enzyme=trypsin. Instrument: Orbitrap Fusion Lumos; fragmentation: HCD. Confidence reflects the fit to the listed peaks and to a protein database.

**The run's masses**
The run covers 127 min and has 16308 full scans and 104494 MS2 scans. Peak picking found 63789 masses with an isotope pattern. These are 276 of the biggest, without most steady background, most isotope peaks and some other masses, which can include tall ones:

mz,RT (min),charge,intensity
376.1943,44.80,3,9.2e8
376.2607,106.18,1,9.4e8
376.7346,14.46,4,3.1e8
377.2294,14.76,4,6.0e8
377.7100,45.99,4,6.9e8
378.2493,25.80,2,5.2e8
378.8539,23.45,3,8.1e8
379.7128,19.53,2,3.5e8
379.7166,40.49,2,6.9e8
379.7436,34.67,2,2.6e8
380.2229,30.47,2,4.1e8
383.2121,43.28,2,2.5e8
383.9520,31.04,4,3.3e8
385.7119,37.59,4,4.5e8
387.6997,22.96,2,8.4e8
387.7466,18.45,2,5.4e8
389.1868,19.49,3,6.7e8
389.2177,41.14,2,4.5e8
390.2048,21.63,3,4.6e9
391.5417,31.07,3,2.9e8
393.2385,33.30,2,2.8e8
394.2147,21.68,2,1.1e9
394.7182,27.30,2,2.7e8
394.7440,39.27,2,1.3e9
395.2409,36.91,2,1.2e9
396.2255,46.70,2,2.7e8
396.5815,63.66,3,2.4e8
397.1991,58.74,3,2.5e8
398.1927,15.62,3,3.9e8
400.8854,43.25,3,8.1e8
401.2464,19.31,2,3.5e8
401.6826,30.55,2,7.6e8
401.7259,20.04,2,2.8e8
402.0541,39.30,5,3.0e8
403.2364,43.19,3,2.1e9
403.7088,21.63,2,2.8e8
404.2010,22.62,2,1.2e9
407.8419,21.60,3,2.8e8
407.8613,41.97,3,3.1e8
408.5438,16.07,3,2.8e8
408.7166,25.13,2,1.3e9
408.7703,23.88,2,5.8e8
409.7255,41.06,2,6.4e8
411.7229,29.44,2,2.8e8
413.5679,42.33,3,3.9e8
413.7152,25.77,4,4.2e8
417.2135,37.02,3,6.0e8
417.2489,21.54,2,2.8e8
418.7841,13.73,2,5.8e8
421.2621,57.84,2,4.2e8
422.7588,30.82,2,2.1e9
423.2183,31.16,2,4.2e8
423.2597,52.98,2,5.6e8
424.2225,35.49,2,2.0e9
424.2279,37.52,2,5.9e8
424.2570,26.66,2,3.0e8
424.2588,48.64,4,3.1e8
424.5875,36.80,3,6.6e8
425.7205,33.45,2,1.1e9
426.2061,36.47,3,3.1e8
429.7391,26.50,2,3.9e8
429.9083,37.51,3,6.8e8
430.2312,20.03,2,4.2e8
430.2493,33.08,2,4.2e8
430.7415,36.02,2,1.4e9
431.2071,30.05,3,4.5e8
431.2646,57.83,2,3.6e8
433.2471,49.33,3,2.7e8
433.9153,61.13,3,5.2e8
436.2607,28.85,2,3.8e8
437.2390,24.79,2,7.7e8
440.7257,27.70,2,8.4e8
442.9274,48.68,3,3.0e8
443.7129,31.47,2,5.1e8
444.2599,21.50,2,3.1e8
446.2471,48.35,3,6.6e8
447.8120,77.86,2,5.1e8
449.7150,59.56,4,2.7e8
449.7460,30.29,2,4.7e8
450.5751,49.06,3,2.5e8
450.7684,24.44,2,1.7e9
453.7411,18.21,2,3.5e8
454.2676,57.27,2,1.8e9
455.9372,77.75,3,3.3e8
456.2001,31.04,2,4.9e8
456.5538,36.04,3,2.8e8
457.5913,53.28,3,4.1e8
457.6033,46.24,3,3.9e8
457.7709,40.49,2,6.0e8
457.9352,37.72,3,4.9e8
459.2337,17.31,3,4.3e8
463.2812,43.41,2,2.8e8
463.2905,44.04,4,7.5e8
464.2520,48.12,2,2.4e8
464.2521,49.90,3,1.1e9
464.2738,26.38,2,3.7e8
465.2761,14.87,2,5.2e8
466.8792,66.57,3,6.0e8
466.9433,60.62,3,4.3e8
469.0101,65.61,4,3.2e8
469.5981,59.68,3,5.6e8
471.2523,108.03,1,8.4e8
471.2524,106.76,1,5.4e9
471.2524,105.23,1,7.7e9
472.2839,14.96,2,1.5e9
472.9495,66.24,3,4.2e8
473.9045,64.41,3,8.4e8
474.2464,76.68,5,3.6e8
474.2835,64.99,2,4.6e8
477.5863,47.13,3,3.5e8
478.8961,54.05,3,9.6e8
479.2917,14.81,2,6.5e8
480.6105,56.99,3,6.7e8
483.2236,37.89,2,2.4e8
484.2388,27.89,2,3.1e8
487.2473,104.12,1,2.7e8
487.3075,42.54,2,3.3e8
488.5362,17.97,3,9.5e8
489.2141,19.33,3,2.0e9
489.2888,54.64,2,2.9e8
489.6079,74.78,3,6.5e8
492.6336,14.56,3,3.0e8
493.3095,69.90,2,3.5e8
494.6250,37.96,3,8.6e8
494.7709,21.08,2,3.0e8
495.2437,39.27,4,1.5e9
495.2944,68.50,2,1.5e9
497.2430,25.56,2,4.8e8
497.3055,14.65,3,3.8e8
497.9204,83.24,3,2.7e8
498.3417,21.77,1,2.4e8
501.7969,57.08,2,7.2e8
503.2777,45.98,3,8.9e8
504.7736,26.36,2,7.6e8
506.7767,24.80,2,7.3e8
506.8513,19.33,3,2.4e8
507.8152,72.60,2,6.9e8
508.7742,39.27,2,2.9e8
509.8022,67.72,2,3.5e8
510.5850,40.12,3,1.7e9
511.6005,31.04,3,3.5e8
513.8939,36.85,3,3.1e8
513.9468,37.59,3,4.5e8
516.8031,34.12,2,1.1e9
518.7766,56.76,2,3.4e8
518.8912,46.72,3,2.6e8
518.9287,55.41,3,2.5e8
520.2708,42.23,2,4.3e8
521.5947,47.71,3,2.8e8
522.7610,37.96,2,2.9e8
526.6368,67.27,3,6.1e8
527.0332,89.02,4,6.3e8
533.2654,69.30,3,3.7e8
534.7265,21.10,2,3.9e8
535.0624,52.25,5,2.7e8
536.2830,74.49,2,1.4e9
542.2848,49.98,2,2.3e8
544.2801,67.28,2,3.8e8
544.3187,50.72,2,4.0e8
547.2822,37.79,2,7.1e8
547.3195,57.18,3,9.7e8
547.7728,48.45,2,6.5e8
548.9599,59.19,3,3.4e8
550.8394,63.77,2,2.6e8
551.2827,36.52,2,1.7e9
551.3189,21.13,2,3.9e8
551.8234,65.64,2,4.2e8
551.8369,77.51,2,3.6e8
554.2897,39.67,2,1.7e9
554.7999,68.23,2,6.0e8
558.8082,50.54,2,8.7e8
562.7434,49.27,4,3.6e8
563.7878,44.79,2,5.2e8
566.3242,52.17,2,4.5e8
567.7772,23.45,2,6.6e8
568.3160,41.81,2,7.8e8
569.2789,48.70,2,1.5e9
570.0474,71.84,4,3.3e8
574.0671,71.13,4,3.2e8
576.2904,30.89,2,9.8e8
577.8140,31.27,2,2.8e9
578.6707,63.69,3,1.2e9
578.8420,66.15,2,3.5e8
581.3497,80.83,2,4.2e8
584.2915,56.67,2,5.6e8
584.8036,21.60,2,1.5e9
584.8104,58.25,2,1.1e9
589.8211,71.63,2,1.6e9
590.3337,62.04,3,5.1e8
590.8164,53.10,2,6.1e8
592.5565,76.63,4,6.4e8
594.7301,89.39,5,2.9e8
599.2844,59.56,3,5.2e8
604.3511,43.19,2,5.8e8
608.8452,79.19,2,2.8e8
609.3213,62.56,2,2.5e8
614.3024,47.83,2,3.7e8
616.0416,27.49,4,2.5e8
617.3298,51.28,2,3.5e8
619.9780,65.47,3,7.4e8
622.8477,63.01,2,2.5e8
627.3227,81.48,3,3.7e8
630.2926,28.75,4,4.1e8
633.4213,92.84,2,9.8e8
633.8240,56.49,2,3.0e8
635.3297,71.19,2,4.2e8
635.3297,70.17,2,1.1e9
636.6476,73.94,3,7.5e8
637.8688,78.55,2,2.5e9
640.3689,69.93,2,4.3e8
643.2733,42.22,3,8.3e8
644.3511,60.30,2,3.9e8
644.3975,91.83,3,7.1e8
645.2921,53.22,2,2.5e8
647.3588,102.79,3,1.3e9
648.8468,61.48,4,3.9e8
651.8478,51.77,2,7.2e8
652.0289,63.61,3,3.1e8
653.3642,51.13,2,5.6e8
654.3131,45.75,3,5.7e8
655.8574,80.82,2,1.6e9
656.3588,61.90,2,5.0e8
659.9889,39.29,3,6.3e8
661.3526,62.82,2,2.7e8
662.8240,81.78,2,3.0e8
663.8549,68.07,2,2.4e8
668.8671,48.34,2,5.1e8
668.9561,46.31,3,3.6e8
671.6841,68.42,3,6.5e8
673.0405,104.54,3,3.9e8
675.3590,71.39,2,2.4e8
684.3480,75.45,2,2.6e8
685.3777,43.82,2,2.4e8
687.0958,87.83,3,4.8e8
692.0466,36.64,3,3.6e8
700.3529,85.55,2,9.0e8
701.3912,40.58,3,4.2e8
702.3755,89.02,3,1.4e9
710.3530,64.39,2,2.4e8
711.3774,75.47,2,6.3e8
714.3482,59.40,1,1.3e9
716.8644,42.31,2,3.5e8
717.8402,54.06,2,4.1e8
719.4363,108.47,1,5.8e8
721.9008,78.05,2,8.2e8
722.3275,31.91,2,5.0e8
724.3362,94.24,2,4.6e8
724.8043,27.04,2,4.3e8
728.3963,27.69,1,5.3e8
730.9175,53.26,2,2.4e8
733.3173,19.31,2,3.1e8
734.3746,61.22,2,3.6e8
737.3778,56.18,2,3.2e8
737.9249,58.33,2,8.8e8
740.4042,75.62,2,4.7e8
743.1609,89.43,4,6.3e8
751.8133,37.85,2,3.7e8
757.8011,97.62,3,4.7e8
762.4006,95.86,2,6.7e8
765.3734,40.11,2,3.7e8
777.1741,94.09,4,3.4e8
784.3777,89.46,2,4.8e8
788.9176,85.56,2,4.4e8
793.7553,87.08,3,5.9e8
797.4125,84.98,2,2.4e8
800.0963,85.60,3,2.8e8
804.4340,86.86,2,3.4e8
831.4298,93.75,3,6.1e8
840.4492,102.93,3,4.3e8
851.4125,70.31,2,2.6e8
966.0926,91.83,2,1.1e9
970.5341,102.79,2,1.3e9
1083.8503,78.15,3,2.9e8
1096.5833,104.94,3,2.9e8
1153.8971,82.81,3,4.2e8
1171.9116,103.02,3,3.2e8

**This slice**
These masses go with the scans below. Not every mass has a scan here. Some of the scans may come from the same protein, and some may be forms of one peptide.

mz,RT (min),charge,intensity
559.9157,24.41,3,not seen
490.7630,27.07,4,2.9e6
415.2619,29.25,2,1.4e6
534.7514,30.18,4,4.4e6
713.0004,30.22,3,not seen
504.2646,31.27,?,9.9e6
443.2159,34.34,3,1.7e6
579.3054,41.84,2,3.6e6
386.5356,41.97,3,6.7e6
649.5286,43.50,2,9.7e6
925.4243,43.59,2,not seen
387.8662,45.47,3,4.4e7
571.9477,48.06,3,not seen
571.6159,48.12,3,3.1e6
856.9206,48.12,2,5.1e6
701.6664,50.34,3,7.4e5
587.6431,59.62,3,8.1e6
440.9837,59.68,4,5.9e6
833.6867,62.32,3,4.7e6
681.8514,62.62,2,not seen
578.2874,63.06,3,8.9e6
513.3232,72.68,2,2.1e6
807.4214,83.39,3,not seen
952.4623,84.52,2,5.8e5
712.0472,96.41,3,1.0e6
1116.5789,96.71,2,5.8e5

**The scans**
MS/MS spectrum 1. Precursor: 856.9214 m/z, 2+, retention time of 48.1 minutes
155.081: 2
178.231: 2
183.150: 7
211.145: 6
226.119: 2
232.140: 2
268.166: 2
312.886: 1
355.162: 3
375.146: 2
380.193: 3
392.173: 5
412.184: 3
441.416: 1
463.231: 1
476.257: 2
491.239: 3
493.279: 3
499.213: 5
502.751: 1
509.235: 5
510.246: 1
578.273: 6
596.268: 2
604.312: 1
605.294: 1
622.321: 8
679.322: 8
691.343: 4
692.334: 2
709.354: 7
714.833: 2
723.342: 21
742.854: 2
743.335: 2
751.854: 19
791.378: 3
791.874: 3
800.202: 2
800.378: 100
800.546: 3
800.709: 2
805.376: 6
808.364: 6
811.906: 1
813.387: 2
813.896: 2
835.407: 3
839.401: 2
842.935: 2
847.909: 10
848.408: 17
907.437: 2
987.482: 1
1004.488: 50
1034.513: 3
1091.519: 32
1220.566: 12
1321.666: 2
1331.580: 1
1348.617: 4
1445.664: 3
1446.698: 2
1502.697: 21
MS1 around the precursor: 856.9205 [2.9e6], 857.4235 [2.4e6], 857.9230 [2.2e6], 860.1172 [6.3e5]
Fragment assignments: 232.140: y2, 392.173: y3, 491.239: y4, 578.273: y5, 679.322: y6, 808.364: y7, 907.437: y8, 1004.488: y9, 502.751: y9++, 1091.519: y10, 1220.566: y11, 1348.617: y12, 1445.664: y13, 723.342: y13++, 1502.697: y14, 751.854: y14++, 800.378: y15++, 211.145: b2, 268.166: b3, 493.279: b5, 622.321: b6, 709.354: b7, 1034.513: b10, 1321.666: b13, 375.146: y3-NH3, 1331.580: y12-NH3, 714.833: y13-NH3++, 742.854: y14-H2O++, 743.335: y14-NH3++, 791.378: y15-H2O++, 791.874: y15-NH3++, 476.257: b5-NH3, 604.312: b6-H2O, 605.294: b6-NH3, 691.343: b7-H2O, 692.334: b7-NH3, 183.150: a2, 847.909: prec-H2O++, 848.408: prec-NH3++, 155.081: internal-PG, 226.119: internal-PQ, 355.162: internal-PQE, 380.193: internal-PGPQ, 412.184: internal-GPQE, 509.235: internal-PGPQE, 596.268: internal-PGPQES
Ranking:
1. LPGPQESPVETSVC(+57.02)GR (prob. 99%)

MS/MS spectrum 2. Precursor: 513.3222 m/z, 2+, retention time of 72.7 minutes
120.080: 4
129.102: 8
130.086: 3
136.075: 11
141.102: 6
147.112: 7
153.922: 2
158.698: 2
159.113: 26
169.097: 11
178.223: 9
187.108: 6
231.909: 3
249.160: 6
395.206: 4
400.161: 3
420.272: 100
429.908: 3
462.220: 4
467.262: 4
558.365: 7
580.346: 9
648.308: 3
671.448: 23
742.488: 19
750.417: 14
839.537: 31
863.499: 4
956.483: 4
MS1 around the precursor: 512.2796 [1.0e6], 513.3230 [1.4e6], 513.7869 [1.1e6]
Fragment assignments: 147.112: y1, 558.365: y5, 671.448: y6, 742.488: y7, 839.537: y8, 420.272: y8++, 187.108: b2, 129.102: y1-H2O, 130.086: y1-NH3, 169.097: b2-H2O, 159.113: a2, 467.262: internal-PALAN, 580.346: internal-PALANI
Ranking:
1. SVPALANIIK (prob. 99%)

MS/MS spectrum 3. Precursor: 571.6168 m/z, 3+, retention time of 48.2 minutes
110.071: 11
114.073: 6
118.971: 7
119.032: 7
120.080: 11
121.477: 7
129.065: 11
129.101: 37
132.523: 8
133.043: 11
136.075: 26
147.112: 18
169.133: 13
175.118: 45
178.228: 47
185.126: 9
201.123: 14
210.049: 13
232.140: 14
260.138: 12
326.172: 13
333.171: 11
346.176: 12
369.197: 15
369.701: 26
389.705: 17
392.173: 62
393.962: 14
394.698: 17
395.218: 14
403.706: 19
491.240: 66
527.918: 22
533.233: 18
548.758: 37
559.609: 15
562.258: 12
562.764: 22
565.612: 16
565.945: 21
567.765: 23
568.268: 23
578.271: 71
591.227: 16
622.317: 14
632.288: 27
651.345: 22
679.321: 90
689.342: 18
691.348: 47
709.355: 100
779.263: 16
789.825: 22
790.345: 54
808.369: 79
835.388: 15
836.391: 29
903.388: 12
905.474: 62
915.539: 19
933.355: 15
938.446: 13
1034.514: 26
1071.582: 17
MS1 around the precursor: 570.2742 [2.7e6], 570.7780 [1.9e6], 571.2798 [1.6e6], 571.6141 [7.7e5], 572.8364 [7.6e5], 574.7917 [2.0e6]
Same neutral mass as scan 1, at another charge and at about the same time. Recurring here: that scan's b7, b10, y2, y3, y4, y5, y6 and y7.
Fragment assignments: 175.118: y1, 232.140: y2, 392.173: y3, 491.240: y4, 578.271: y5, 679.321: y6, 808.369: y7, 622.317: b6, 709.355: b7, 905.474: b9, 1034.514: b10, 790.345: y7-H2O, 691.348: b7-H2O, 565.612: prec-H2O+++, 565.945: prec-NH3+++, 326.172: internal-PVE, 133.043: imm. C(cam)
Ranking:
1. LPGPQESPVETSVC(+57.02)GR (prob. 99%)

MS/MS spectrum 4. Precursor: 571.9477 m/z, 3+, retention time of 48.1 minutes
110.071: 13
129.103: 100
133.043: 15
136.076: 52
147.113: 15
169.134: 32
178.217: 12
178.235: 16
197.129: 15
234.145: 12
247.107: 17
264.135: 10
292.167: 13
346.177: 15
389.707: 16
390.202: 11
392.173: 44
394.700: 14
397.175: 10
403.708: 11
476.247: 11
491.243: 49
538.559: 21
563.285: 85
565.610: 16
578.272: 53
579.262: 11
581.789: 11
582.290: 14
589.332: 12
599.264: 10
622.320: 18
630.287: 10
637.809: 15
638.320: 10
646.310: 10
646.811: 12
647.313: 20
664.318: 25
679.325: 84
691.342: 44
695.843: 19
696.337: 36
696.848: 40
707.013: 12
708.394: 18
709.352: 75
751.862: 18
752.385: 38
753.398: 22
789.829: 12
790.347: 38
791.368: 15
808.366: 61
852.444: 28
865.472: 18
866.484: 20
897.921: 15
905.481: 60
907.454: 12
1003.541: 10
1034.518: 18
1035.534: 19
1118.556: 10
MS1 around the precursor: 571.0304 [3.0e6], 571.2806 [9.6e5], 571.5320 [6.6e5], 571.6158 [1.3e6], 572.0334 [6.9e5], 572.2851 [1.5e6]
Fragment assignments: 392.173: y3, 491.243: y4, 578.272: y5, 679.325: y6, 808.366: y7, 751.862: y14++, 622.320: b6, 709.352: b7, 905.481: b9, 1034.518: b10, 790.347: y7-H2O, 791.368: y15-H2O++, 476.247: b5-NH3, 691.342: b7-H2O, 1118.556: b11-NH3, 565.610: prec-H2O+++, 638.320: internal-PQESPV, 133.043: imm. C(cam)
Ranking:
1. LPGPQESPVETSVC(+57.02)GR via the M+1 peak (prob. 99%)

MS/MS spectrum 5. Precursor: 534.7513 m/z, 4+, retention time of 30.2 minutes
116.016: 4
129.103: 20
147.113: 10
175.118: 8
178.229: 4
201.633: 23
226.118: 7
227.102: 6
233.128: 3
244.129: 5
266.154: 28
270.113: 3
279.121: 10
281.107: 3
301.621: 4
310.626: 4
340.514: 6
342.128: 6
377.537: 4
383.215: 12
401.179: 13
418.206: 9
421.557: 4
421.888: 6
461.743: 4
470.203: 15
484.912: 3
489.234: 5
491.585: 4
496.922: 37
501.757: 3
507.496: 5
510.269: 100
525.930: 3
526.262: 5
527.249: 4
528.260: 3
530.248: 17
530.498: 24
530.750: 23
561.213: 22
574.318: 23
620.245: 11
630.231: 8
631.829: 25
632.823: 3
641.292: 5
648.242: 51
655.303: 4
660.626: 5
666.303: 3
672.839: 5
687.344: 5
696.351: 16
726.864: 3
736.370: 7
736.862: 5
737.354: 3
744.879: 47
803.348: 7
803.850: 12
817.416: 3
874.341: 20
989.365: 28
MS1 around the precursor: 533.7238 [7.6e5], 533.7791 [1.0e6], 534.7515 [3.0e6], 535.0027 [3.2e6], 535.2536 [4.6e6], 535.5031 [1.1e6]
Fragment assignments: 175.118: y1, 201.633: y3++, 266.154: y4++, 461.743: y7++, 510.269: y8++, 340.514: y8+++, 574.318: y9++, 383.215: y9+++, 631.829: y10++, 421.557: y10+++, 696.351: y11++, 744.879: y12++, 496.922: y12+++, 525.930: y13+++, 660.626: y16+++, 401.179: b3, 561.213: b4, 281.107: b4++, 648.242: b5, 874.341: b7, 989.365: b8, 803.348: b13++, 501.757: y8-NH3++, 687.344: y11-H2O++, 736.370: y12-NH3++, 630.231: b5-H2O, 620.245: a5, 530.248: prec-H2O++++, 530.498: prec-NH3++++, 227.102: internal-PE, 244.129: internal-DK, 342.128: internal-PED, 489.234: internal-PYID, 421.888: y10+++ isotope, 526.262: y13+++ isotope, 530.750: prec-NH3++++ isotope, 803.850: b13++ isotope
Ranking:
1. REDC(+57.02)SPEDKPYIDEARR (prob. 99%)

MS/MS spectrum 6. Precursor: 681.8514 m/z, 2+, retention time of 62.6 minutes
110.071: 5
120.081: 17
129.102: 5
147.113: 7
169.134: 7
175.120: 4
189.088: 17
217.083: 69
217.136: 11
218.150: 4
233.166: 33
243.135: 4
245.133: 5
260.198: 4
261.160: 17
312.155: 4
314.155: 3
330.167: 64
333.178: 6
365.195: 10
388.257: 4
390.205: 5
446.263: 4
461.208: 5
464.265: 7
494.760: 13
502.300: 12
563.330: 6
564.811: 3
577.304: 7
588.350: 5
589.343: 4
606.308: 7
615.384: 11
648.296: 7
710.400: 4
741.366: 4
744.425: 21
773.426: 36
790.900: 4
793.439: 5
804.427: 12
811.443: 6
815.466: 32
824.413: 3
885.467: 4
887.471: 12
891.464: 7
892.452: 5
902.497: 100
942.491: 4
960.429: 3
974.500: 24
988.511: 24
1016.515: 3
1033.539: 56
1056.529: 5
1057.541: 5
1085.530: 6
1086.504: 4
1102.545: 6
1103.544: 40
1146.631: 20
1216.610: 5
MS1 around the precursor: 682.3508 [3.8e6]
Fragment assignments: 147.113: y1, 260.198: y2, 388.257: y3, 502.300: y4, 615.384: y5, 744.425: y6, 815.466: y7, 902.497: y8, 1033.539: y9, 1146.631: y10, 217.083: b2, 330.167: b3, 461.208: b4, 129.102: y1-H2O, 885.467: y8-NH3, 1016.515: y9-NH3, 564.811: y10-H2O++, 312.155: b3-H2O, 189.088: a2, 217.136: internal-LM-CO, 243.135: internal-EL, 245.133: internal-LM
Ranking:
1. SELMSAEINQLK (prob. 99%)

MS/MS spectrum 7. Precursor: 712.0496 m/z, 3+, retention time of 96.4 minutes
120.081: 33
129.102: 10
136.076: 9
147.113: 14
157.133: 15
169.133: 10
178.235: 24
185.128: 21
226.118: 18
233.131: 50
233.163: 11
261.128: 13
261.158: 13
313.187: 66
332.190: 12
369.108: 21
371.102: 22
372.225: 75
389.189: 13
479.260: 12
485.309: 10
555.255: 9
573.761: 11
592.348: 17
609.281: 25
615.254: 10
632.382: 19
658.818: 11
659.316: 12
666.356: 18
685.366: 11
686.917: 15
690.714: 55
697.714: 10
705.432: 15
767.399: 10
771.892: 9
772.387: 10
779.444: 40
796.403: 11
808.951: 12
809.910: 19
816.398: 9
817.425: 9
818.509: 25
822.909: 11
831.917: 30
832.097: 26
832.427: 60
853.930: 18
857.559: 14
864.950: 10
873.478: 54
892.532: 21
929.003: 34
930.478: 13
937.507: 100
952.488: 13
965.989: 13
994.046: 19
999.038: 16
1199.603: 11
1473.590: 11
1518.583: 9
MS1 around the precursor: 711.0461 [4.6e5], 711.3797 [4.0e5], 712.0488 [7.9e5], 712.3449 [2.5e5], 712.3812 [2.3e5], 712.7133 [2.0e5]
Fragment assignments: 147.113: y1, 261.158: y2, 332.190: y3, 479.260: y4, 592.348: y5, 705.432: y6, 818.509: y7, 686.917: y12++, 808.951: y14++, 873.478: y15++, 994.046: y17++, 261.128: b2, 389.189: b3, 573.761: b9++, 609.281: b10++, 658.818: b11++, 771.892: b13++, 937.507: b16++, 129.102: y1-H2O, 864.950: y15-NH3++, 929.003: y16-NH3++, 615.254: b5-H2O, 233.131: a2, 690.714: prec-CH4SO+++, 120.081: imm. F, 659.316: b11++ isotope, 772.387: b13++ isotope
Ranking:
1. M(+15.99)LQEDELRDAVLLLFANK (prob. 99%)

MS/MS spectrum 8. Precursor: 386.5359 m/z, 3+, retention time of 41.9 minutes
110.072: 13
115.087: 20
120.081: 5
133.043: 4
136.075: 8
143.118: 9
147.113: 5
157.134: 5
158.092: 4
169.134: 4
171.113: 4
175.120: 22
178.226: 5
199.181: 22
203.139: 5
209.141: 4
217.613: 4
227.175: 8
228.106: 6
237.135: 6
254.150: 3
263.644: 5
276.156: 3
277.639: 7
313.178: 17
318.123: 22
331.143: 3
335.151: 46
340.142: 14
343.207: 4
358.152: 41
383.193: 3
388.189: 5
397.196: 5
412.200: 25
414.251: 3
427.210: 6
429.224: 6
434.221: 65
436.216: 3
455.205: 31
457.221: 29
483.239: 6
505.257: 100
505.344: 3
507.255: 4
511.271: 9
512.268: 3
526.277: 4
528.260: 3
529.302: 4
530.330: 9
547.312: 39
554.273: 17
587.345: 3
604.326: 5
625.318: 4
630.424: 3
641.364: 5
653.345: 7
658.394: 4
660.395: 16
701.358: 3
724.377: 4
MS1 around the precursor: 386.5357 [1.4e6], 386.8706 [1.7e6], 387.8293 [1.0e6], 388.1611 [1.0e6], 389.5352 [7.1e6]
Fragment assignments: 175.120: y1, 335.151: y2, 434.221: y3, 217.613: y3++, 505.257: y4, 604.326: y5, 358.152: b3, 457.221: b4, 554.273: b5, 277.639: b5++, 653.345: b6, 724.377: b7, 158.092: y1-NH3, 318.123: y2-NH3, 340.142: b3-H2O, 483.239: b9-H2O++, 429.224: a4, 526.277: a5, 143.118: internal-VA-CO, 171.113: internal-VA, 209.141: internal-HV-CO, 237.135: internal-HV, 331.143: internal-AVC(+57.02), 110.072: imm. H, 133.043: imm. C(cam), 136.075: imm. Y
Ranking:
1. GYHVPVAVC(+57.02)R (prob. 99%)

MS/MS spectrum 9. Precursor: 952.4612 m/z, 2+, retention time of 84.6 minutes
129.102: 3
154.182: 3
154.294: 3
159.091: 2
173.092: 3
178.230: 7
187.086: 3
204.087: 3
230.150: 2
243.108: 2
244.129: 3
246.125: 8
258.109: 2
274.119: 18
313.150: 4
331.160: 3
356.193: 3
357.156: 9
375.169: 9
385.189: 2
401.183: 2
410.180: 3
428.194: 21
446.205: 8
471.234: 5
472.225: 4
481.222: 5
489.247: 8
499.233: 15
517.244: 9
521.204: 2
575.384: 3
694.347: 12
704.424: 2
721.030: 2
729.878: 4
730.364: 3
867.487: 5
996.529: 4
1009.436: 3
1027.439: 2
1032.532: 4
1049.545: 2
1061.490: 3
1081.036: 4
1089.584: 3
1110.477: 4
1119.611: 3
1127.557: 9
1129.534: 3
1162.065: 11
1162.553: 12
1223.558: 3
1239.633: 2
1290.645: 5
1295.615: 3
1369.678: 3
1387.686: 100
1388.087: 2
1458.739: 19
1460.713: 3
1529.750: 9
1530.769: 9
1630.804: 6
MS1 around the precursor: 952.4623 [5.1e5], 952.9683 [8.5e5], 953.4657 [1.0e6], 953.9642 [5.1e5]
Fragment assignments: 575.384: y5, 704.424: y6, 867.487: y7, 996.529: y8, 1127.557: y9, 1290.645: y10, 1387.686: y11, 694.347: y11++, 1458.739: y12, 1529.750: y13, 1630.804: y14, 274.119: b2, 375.169: b3, 446.205: b4, 517.244: b5, 129.102: y1-H2O, 1369.678: y11-H2O, 357.156: b3-H2O, 428.194: b4-H2O, 499.233: b5-H2O, 246.125: a2, 489.247: a5, 173.092: internal-TA, 244.129: internal-TAA, 159.091: imm. W
Ranking:
1. SWTAAPYMEYETLTLK (prob. 99%)

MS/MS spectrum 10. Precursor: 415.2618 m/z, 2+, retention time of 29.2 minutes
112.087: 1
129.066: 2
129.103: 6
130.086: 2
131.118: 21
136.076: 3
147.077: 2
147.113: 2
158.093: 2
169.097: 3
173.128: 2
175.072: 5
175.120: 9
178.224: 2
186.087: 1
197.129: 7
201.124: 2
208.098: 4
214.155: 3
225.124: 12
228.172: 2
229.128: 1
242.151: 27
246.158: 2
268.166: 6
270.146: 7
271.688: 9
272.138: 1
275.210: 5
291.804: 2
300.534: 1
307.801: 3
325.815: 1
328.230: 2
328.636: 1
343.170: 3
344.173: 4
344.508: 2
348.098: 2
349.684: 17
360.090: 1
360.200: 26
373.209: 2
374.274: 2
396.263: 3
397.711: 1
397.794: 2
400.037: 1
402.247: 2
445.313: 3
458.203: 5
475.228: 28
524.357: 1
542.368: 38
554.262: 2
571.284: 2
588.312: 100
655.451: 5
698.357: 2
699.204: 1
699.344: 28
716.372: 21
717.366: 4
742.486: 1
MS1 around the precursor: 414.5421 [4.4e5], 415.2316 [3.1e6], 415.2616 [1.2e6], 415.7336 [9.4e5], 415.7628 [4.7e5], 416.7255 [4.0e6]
Fragment assignments: 147.113: y1, 275.210: y2, 374.274: y3, 445.313: y4, 542.368: y5, 271.688: y5++, 655.451: y6, 328.230: y6++, 742.486: y7, 175.072: b2, 129.103: y1-H2O, 130.086: y1-NH3, 270.146: b3-H2O, 147.077: a2
Ranking:
1. SSLPAVKK (prob. 99%)

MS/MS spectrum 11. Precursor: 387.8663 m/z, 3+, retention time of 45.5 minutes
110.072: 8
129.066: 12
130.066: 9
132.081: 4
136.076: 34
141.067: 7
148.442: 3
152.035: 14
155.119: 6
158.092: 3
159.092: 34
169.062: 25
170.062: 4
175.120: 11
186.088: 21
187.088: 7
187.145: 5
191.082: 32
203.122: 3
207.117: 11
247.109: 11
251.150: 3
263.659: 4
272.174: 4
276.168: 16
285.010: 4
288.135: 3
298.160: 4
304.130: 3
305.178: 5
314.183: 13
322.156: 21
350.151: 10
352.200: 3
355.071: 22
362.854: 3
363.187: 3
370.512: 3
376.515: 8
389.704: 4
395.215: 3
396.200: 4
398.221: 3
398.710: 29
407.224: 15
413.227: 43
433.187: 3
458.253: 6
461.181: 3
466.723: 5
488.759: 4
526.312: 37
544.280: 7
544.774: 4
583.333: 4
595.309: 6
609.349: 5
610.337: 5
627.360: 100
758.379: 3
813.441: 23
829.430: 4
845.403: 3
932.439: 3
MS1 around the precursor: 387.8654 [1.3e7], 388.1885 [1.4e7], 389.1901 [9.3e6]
Fragment assignments: 175.120: y1, 276.168: y2, 413.227: y3, 207.117: y3++, 526.312: y4, 263.659: y4++, 627.360: y5, 314.183: y5++, 813.441: y6, 407.224: y6++, 488.759: y7++, 186.088: b2, 395.215: y3-H2O, 396.200: y3-NH3, 609.349: y5-H2O, 610.337: y5-NH3, 305.178: y5-H2O++, 398.221: y6-H2O++, 398.710: y6-NH3++, 169.062: b2-NH3, 158.092: a2, 251.150: internal-LH, 288.135: internal-WT, 322.156: internal-YW-CO, 350.151: internal-YW, 352.200: internal-TLH, 110.072: imm. H, 136.076: imm. Y, 159.092: imm. W
Ranking:
1. GQYWTLHTR (prob. 99%)

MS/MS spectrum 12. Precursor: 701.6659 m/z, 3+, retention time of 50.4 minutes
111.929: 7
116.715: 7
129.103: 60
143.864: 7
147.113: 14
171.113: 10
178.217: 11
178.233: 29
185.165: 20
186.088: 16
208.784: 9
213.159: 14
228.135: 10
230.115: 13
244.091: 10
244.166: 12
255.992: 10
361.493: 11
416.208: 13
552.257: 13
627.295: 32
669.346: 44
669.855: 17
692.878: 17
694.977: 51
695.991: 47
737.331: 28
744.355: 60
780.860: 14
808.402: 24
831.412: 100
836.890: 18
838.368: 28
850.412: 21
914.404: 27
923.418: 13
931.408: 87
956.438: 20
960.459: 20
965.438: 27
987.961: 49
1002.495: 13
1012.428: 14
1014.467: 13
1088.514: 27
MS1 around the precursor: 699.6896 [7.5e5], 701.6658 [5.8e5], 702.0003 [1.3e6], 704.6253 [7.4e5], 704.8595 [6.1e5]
Fragment assignments: 147.113: y1, 737.331: y8, 850.412: y9, 965.438: y10, 780.860: y15++, 838.368: y16++, 931.408: y17++, 987.961: y18++, 627.295: b10++, 129.103: y1-H2O, 695.991: prec-NH3+++, 230.115: internal-TAG
Ranking:
1. KIWDTVEEHDIGC(+57.02)TAGSGK (prob. 90%)

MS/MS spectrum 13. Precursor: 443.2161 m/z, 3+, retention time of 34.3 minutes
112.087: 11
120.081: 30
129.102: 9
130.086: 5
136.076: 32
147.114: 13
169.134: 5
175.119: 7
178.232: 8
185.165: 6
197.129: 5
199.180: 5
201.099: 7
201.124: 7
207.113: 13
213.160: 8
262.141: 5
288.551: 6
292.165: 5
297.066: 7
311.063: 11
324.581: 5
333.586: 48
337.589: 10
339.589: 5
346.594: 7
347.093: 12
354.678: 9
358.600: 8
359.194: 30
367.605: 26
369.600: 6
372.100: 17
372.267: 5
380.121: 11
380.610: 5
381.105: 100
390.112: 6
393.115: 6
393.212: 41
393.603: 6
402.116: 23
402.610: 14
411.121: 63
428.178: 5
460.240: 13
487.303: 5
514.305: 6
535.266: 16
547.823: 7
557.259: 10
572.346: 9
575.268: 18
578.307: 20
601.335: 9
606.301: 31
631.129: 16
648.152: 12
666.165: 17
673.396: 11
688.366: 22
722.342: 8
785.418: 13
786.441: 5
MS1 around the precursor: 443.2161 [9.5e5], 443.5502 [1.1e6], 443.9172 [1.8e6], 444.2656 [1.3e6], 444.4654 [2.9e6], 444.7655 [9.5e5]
Fragment assignments: 147.114: y1, 262.141: y2, 359.194: y3, 460.240: y4, 575.268: y5, 722.342: y6, 535.266: b4, 606.301: b5, 129.102: y1-H2O, 130.086: y1-NH3, 557.259: y5-H2O, 578.307: a5, 112.087: imm. R-NH3, 120.081: imm. F, 136.076: imm. Y
Ranking:
1. TRYNAFDTPDK (prob. 99%)

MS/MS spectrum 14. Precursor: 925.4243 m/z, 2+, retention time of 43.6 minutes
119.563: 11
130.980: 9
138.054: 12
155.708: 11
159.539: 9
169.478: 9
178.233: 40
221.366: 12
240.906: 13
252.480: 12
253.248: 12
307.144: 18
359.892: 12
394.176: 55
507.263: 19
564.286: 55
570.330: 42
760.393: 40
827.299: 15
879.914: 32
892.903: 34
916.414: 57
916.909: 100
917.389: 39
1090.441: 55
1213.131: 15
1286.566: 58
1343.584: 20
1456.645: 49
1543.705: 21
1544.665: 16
Fragment assignments: 307.144: y2, 394.176: y3, 507.263: y4, 564.286: y5, 1090.441: b9, 1286.566: b11, 1343.584: b12, 1543.705: b14, 916.414: prec-H2O++, 916.909: prec-NH3++
Ranking:
1. C(+57.02)C(+57.02)EAGLRENPVGLSC(+57.02)K (prob. 90%)

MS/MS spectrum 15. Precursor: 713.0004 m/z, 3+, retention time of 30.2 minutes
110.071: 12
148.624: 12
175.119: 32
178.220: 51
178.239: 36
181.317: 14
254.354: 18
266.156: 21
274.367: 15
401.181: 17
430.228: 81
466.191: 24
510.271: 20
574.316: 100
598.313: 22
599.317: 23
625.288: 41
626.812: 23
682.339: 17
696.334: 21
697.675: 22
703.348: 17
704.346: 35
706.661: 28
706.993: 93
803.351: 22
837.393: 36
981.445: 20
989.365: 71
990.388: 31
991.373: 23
Fragment assignments: 175.119: y1, 266.156: y4++, 510.271: y8++, 574.316: y9++, 401.181: b3, 989.365: b8, 803.351: b13++, 981.445: b16++, 706.661: prec-H2O+++, 706.993: prec-NH3+++
Ranking:
1. REDC(+57.02)SPEDKPYIDEARR via the M+1 peak (prob. 90%)

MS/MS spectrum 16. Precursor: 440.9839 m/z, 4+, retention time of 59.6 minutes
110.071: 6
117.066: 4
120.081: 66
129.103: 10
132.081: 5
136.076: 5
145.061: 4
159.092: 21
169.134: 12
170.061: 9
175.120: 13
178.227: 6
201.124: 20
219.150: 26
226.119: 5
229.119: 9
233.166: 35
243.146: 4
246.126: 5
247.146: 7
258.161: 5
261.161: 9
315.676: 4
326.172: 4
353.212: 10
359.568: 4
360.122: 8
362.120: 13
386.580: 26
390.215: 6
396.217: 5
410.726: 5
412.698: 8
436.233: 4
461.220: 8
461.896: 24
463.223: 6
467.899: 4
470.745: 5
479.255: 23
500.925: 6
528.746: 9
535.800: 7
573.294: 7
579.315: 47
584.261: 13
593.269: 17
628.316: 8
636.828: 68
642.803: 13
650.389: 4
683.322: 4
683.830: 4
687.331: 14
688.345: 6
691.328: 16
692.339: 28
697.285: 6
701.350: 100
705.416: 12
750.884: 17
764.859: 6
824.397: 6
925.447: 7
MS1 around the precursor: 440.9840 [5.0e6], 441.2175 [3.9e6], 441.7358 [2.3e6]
Fragment assignments: 175.120: y1, 705.416: y5, 353.212: y5++, 410.726: y6++, 479.255: y7++, 535.800: y8++, 579.315: y9++, 636.828: y10++, 701.350: y11++, 467.899: y11+++, 750.884: y12++, 500.925: y12+++, 261.161: b2, 691.328: b6, 470.745: y7-NH3++, 628.316: y10-NH3++, 692.339: y11-H2O++, 233.166: a2, 201.124: internal-SI, 219.150: internal-FV-CO, 229.119: internal-VE, 247.146: internal-FV, 110.071: imm. H, 120.081: imm. F
Ranking:
1. LFVEDSIHDQFVRR (prob. 99%)
Looks chimeric with: GSWVNKFPVEMTHNHNFR (5+, m/z 440.82): 145.061: b2, 436.233: y3, 573.294: y4, 687.331: y5, 824.397: y6, 925.447: y7

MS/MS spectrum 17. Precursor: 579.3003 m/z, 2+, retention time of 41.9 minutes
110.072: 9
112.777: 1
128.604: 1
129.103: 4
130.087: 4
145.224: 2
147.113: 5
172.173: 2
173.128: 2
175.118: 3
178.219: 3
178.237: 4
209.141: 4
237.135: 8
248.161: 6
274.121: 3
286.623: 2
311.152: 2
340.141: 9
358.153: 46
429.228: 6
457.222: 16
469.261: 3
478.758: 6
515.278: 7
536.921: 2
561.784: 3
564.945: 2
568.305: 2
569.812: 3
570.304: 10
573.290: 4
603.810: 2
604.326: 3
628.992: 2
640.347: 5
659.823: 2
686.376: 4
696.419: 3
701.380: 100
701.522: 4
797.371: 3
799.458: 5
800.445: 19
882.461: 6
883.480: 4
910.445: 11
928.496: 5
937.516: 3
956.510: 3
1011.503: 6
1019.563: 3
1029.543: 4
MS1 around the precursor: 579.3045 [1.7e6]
Same neutral mass as scan 8, in a different charge state and at about the same time. Recurring here: that scan's b3, b4, y1 and y5.
Fragment assignments: 175.118: y1, 604.326: y5, 701.380: y6, 800.445: y7, 937.516: y8, 469.261: y8++, 358.153: b3, 457.222: b4, 340.141: b3-H2O, 429.228: a4, 570.304: prec-H2O++, 209.141: internal-HV-CO, 237.135: internal-HV, 110.072: imm. H
Ranking:
1. GYHVPVAVC(+57.02)R (prob. 99%)

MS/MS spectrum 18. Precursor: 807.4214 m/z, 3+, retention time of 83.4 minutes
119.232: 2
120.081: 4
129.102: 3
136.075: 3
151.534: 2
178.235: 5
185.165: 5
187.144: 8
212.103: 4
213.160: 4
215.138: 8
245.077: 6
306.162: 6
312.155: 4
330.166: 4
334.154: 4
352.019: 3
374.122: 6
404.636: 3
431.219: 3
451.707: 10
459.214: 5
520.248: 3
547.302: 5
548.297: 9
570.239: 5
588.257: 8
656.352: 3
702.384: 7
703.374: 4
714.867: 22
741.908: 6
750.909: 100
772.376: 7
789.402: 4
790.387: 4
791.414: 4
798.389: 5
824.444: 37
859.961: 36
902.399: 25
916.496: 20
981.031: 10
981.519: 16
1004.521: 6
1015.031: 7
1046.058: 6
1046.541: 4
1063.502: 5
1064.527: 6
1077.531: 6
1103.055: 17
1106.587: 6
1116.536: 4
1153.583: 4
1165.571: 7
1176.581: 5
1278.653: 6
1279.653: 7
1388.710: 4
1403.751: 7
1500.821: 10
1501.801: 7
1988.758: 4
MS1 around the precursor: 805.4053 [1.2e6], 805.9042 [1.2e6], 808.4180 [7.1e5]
Fragment assignments: 1106.587: y9, 1403.751: y12, 702.384: y12++, 1500.821: y13, 750.909: y13++, 824.444: y14++, 859.961: y15++, 916.496: y16++, 981.031: y17++, 1103.055: y19++, 1153.583: y20++, 215.138: b2, 330.166: b3, 459.214: b4, 588.257: b5, 772.376: b7, 129.102: y1-H2O, 1176.581: y10-NH3, 741.908: y13-H2O++, 312.155: b3-H2O, 570.239: b5-H2O, 187.144: a2, 245.077: internal-DE, 374.122: internal-DEE, 120.081: imm. F
Ranking:
1. LTDEELAFPPLSPSRETFLEK via the M+1 peak (prob. 99%)

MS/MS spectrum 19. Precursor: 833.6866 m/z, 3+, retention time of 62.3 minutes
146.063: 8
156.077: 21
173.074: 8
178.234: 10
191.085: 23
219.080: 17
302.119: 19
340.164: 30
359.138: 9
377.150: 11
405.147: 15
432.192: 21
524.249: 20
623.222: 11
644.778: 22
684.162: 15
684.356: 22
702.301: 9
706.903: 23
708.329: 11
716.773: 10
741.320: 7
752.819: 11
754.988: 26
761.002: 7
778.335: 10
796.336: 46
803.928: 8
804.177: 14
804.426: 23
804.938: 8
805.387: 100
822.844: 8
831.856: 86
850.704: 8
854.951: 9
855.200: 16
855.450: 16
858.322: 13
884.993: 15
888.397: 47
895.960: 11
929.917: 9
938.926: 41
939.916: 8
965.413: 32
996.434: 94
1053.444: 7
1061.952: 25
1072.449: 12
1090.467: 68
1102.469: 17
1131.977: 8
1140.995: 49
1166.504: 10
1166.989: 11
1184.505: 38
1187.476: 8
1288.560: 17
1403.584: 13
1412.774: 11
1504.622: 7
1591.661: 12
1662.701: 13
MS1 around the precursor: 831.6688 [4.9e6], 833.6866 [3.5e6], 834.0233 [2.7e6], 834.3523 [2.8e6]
Fragment assignments: 156.077: y1, 340.164: y3, 524.249: y5, 708.329: y7, 805.387: y8, 965.413: y9, 1102.469: y10, 1288.560: y11, 644.778: y11++, 1403.584: y12, 702.301: y12++, 1504.622: y13, 752.819: y13++, 1591.661: y14, 796.336: y14++, 1662.701: y15, 831.856: y15++, 888.397: y16++, 938.926: y17++, 996.434: y18++, 1061.952: y19++, 1090.467: y20++, 1140.995: y21++, 1184.505: y22++, 219.080: b2, 377.150: b4, 623.222: b6, 822.844: y15-H2O++, 929.917: y17-H2O++, 1131.977: y21-H2O++, 302.119: b3-H2O, 359.138: b4-H2O, 191.085: a2, 405.147: internal-TGMD
Ranking:
1. MSTGMDTLASTDWHC(+57.02)PPSPSPSH (prob. 99%)

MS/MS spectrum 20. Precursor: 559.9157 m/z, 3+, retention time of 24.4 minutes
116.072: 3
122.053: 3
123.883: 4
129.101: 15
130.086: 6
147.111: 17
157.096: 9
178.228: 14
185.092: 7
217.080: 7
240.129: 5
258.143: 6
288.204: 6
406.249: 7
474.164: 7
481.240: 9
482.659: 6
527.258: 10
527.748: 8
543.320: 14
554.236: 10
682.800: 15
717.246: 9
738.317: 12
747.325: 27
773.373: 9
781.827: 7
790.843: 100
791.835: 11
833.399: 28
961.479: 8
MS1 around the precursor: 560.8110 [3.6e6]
Fragment assignments: 147.111: y1, 833.399: y7, 961.479: y8, 481.240: y8++, 682.800: y11++, 747.325: y12++, 790.843: y13++, 185.092: b2, 474.164: b4, 717.246: b6, 129.101: y1-H2O, 130.086: y1-NH3, 258.143: y2-H2O, 738.317: y12-H2O++, 781.827: y13-H2O++, 157.096: a2, 554.236: prec-NH3+++, 217.080: internal-SE
Ranking:
1. PSEC(+57.02)QDKGEEELEK (prob. 99%)

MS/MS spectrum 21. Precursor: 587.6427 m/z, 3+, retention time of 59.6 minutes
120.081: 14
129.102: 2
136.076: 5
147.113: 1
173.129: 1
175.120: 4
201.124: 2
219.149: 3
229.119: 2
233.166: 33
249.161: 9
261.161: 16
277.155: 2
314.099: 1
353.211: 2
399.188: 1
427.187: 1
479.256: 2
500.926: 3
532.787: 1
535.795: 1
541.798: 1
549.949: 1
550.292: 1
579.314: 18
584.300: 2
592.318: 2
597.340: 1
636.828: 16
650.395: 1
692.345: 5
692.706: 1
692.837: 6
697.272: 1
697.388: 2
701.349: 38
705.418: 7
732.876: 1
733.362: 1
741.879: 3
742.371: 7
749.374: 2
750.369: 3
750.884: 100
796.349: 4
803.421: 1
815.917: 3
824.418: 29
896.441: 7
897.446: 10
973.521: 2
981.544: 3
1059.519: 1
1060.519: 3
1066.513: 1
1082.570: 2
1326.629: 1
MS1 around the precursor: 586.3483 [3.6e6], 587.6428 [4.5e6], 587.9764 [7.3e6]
Same neutral mass as scan 16, in a different charge state and at about the same time. Shared peaks include that scan's y5++, y7++, y8++, y9++, y10++, y11++, y12++ and y12+++.
Fragment assignments: 175.120: y1, 705.418: y5, 353.211: y5++, 479.256: y7++, 535.795: y8++, 579.314: y9++, 636.828: y10++, 701.349: y11++, 750.884: y12++, 500.926: y12+++, 824.418: y13++, 549.949: y13+++, 261.161: b2, 803.421: y6-NH3, 692.345: y11-H2O++, 692.837: y11-NH3++, 741.879: y12-H2O++, 742.371: y12-NH3++, 233.166: a2, 173.129: internal-SI-CO, 201.124: internal-SI, 229.119: internal-VE, 120.081: imm. F
Ranking:
1. LFVEDSIHDQFVRR (prob. 99%)

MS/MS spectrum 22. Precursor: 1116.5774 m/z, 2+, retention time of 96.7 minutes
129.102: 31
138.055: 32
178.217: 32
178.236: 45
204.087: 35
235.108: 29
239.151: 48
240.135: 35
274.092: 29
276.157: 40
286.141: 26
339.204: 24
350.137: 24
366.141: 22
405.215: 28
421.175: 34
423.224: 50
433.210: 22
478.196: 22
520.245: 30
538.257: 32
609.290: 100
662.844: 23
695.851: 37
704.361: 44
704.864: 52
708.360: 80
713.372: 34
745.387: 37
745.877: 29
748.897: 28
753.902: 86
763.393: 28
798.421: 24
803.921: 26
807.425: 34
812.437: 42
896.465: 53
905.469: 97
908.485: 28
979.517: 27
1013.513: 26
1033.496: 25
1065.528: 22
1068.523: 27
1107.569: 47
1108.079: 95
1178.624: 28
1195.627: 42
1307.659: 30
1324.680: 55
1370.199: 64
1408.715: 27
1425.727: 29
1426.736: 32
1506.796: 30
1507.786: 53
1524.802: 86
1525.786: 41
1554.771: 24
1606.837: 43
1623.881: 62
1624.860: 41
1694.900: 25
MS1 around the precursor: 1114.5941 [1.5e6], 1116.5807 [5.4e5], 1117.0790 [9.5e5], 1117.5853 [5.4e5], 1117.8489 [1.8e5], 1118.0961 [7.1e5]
Fragment assignments: 276.157: y3, 423.224: y4, 538.257: y5, 609.290: y6, 708.360: y7, 807.425: y8, 908.485: y9, 1195.627: b10, 1324.680: b11, 662.844: b11++, 1425.727: b12, 713.372: b12++, 1524.802: b13, 1623.881: b14, 812.437: b14++, 1694.900: b15, 905.469: b16++, 405.215: y4-H2O, 520.245: y5-H2O, 239.151: b2-H2O, 240.135: b2-NH3, 1065.528: b9-NH3, 1178.624: b10-NH3, 1307.659: b11-NH3, 1408.715: b12-NH3, 704.361: b12-H2O++, 704.864: b12-NH3++, 1506.796: b13-H2O, 1507.786: b13-NH3, 753.902: b13-H2O++, 1606.837: b14-NH3, 803.921: b14-NH3++, 896.465: b16-H2O++, 1013.513: b18-H2O++, 1107.569: prec-H2O++, 1108.079: prec-NH3++, 235.108: internal-FS, 286.141: internal-VAD, 339.204: internal-PQI, 350.137: internal-DFS, 421.175: internal-ADFS, 433.210: internal-VADF, 1426.736: b12 isotope
Ranking:
1. QKPQITEEQLETVVADFSGL (prob. 90%)

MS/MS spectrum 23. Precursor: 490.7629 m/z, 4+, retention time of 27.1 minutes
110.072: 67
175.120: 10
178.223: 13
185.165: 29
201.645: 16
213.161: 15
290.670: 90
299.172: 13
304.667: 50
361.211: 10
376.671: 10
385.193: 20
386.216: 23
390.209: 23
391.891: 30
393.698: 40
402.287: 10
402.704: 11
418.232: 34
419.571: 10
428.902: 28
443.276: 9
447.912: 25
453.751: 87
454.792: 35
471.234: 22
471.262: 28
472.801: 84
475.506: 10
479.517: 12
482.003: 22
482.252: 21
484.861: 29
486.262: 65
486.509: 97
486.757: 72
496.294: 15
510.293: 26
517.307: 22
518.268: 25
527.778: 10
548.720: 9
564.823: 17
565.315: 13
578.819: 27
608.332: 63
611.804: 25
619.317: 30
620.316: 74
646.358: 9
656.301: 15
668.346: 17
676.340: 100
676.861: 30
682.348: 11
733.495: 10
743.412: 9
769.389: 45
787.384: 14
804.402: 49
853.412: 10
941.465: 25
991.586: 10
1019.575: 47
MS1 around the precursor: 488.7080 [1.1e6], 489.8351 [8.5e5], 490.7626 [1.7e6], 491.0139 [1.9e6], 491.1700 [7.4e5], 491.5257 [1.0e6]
Fragment assignments: 175.120: y1, 390.209: y3, 518.268: y4, 619.317: y5, 676.340: y6, 804.402: y7, 402.704: y7++, 941.465: y8, 471.234: y8++, 527.778: y9++, 620.316: y11++, 676.861: y12++, 471.262: b4, 608.332: b5, 304.667: b5++, 361.211: b6++, 418.232: b7++, 453.751: b8++, 1019.575: b9, 510.293: b9++, 578.819: b10++, 386.216: b10+++, 428.902: b11+++, 447.912: b12+++, 787.384: y7-NH3, 393.698: y7-H2O++, 611.804: y11-NH3++, 668.346: y12-NH3++, 443.276: a4, 991.586: a9, 486.262: prec-H2O++++, 486.509: prec-NH3++++, 299.172: internal-INA, 110.072: imm. H, 486.757: prec-NH3++++ isotope
Ranking:
1. RLNSHINALHQGTQTNR (prob. 99%)

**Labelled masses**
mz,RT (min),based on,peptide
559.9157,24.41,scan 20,PSEC(+57.02)QDKGEEELEK
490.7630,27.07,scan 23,RLNSHINALHQGTQTNR
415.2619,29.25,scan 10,SSLPAVKK
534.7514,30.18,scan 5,REDC(+57.02)SPEDKPYIDEARR
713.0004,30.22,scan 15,REDC(+57.02)SPEDKPYIDEARR via the M+1 peak
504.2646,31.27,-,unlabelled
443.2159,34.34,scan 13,TRYNAFDTPDK
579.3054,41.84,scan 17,GYHVPVAVC(+57.02)R
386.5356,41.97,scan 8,GYHVPVAVC(+57.02)R
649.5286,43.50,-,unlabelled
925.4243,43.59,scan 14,C(+57.02)C(+57.02)EAGLRENPVGLSC(+57.02)K
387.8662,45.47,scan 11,GQYWTLHTR
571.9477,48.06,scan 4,LPGPQESPVETSVC(+57.02)GR via the M+1 peak
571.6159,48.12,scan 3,LPGPQESPVETSVC(+57.02)GR
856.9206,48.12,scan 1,LPGPQESPVETSVC(+57.02)GR
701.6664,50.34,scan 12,KIWDTVEEHDIGC(+57.02)TAGSGK
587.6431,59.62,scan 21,LFVEDSIHDQFVRR
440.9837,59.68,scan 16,LFVEDSIHDQFVRR
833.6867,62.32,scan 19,MSTGMDTLASTDWHC(+57.02)PPSPSPSH
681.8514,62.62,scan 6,SELMSAEINQLK
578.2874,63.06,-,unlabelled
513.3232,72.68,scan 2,SVPALANIIK
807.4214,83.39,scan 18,LTDEELAFPPLSPSRETFLEK via the M+1 peak
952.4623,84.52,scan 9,SWTAAPYMEYETLTLK
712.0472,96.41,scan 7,M(+15.99)LQEDELRDAVLLLFANK
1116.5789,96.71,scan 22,QKPQITEEQLETVVADFSGL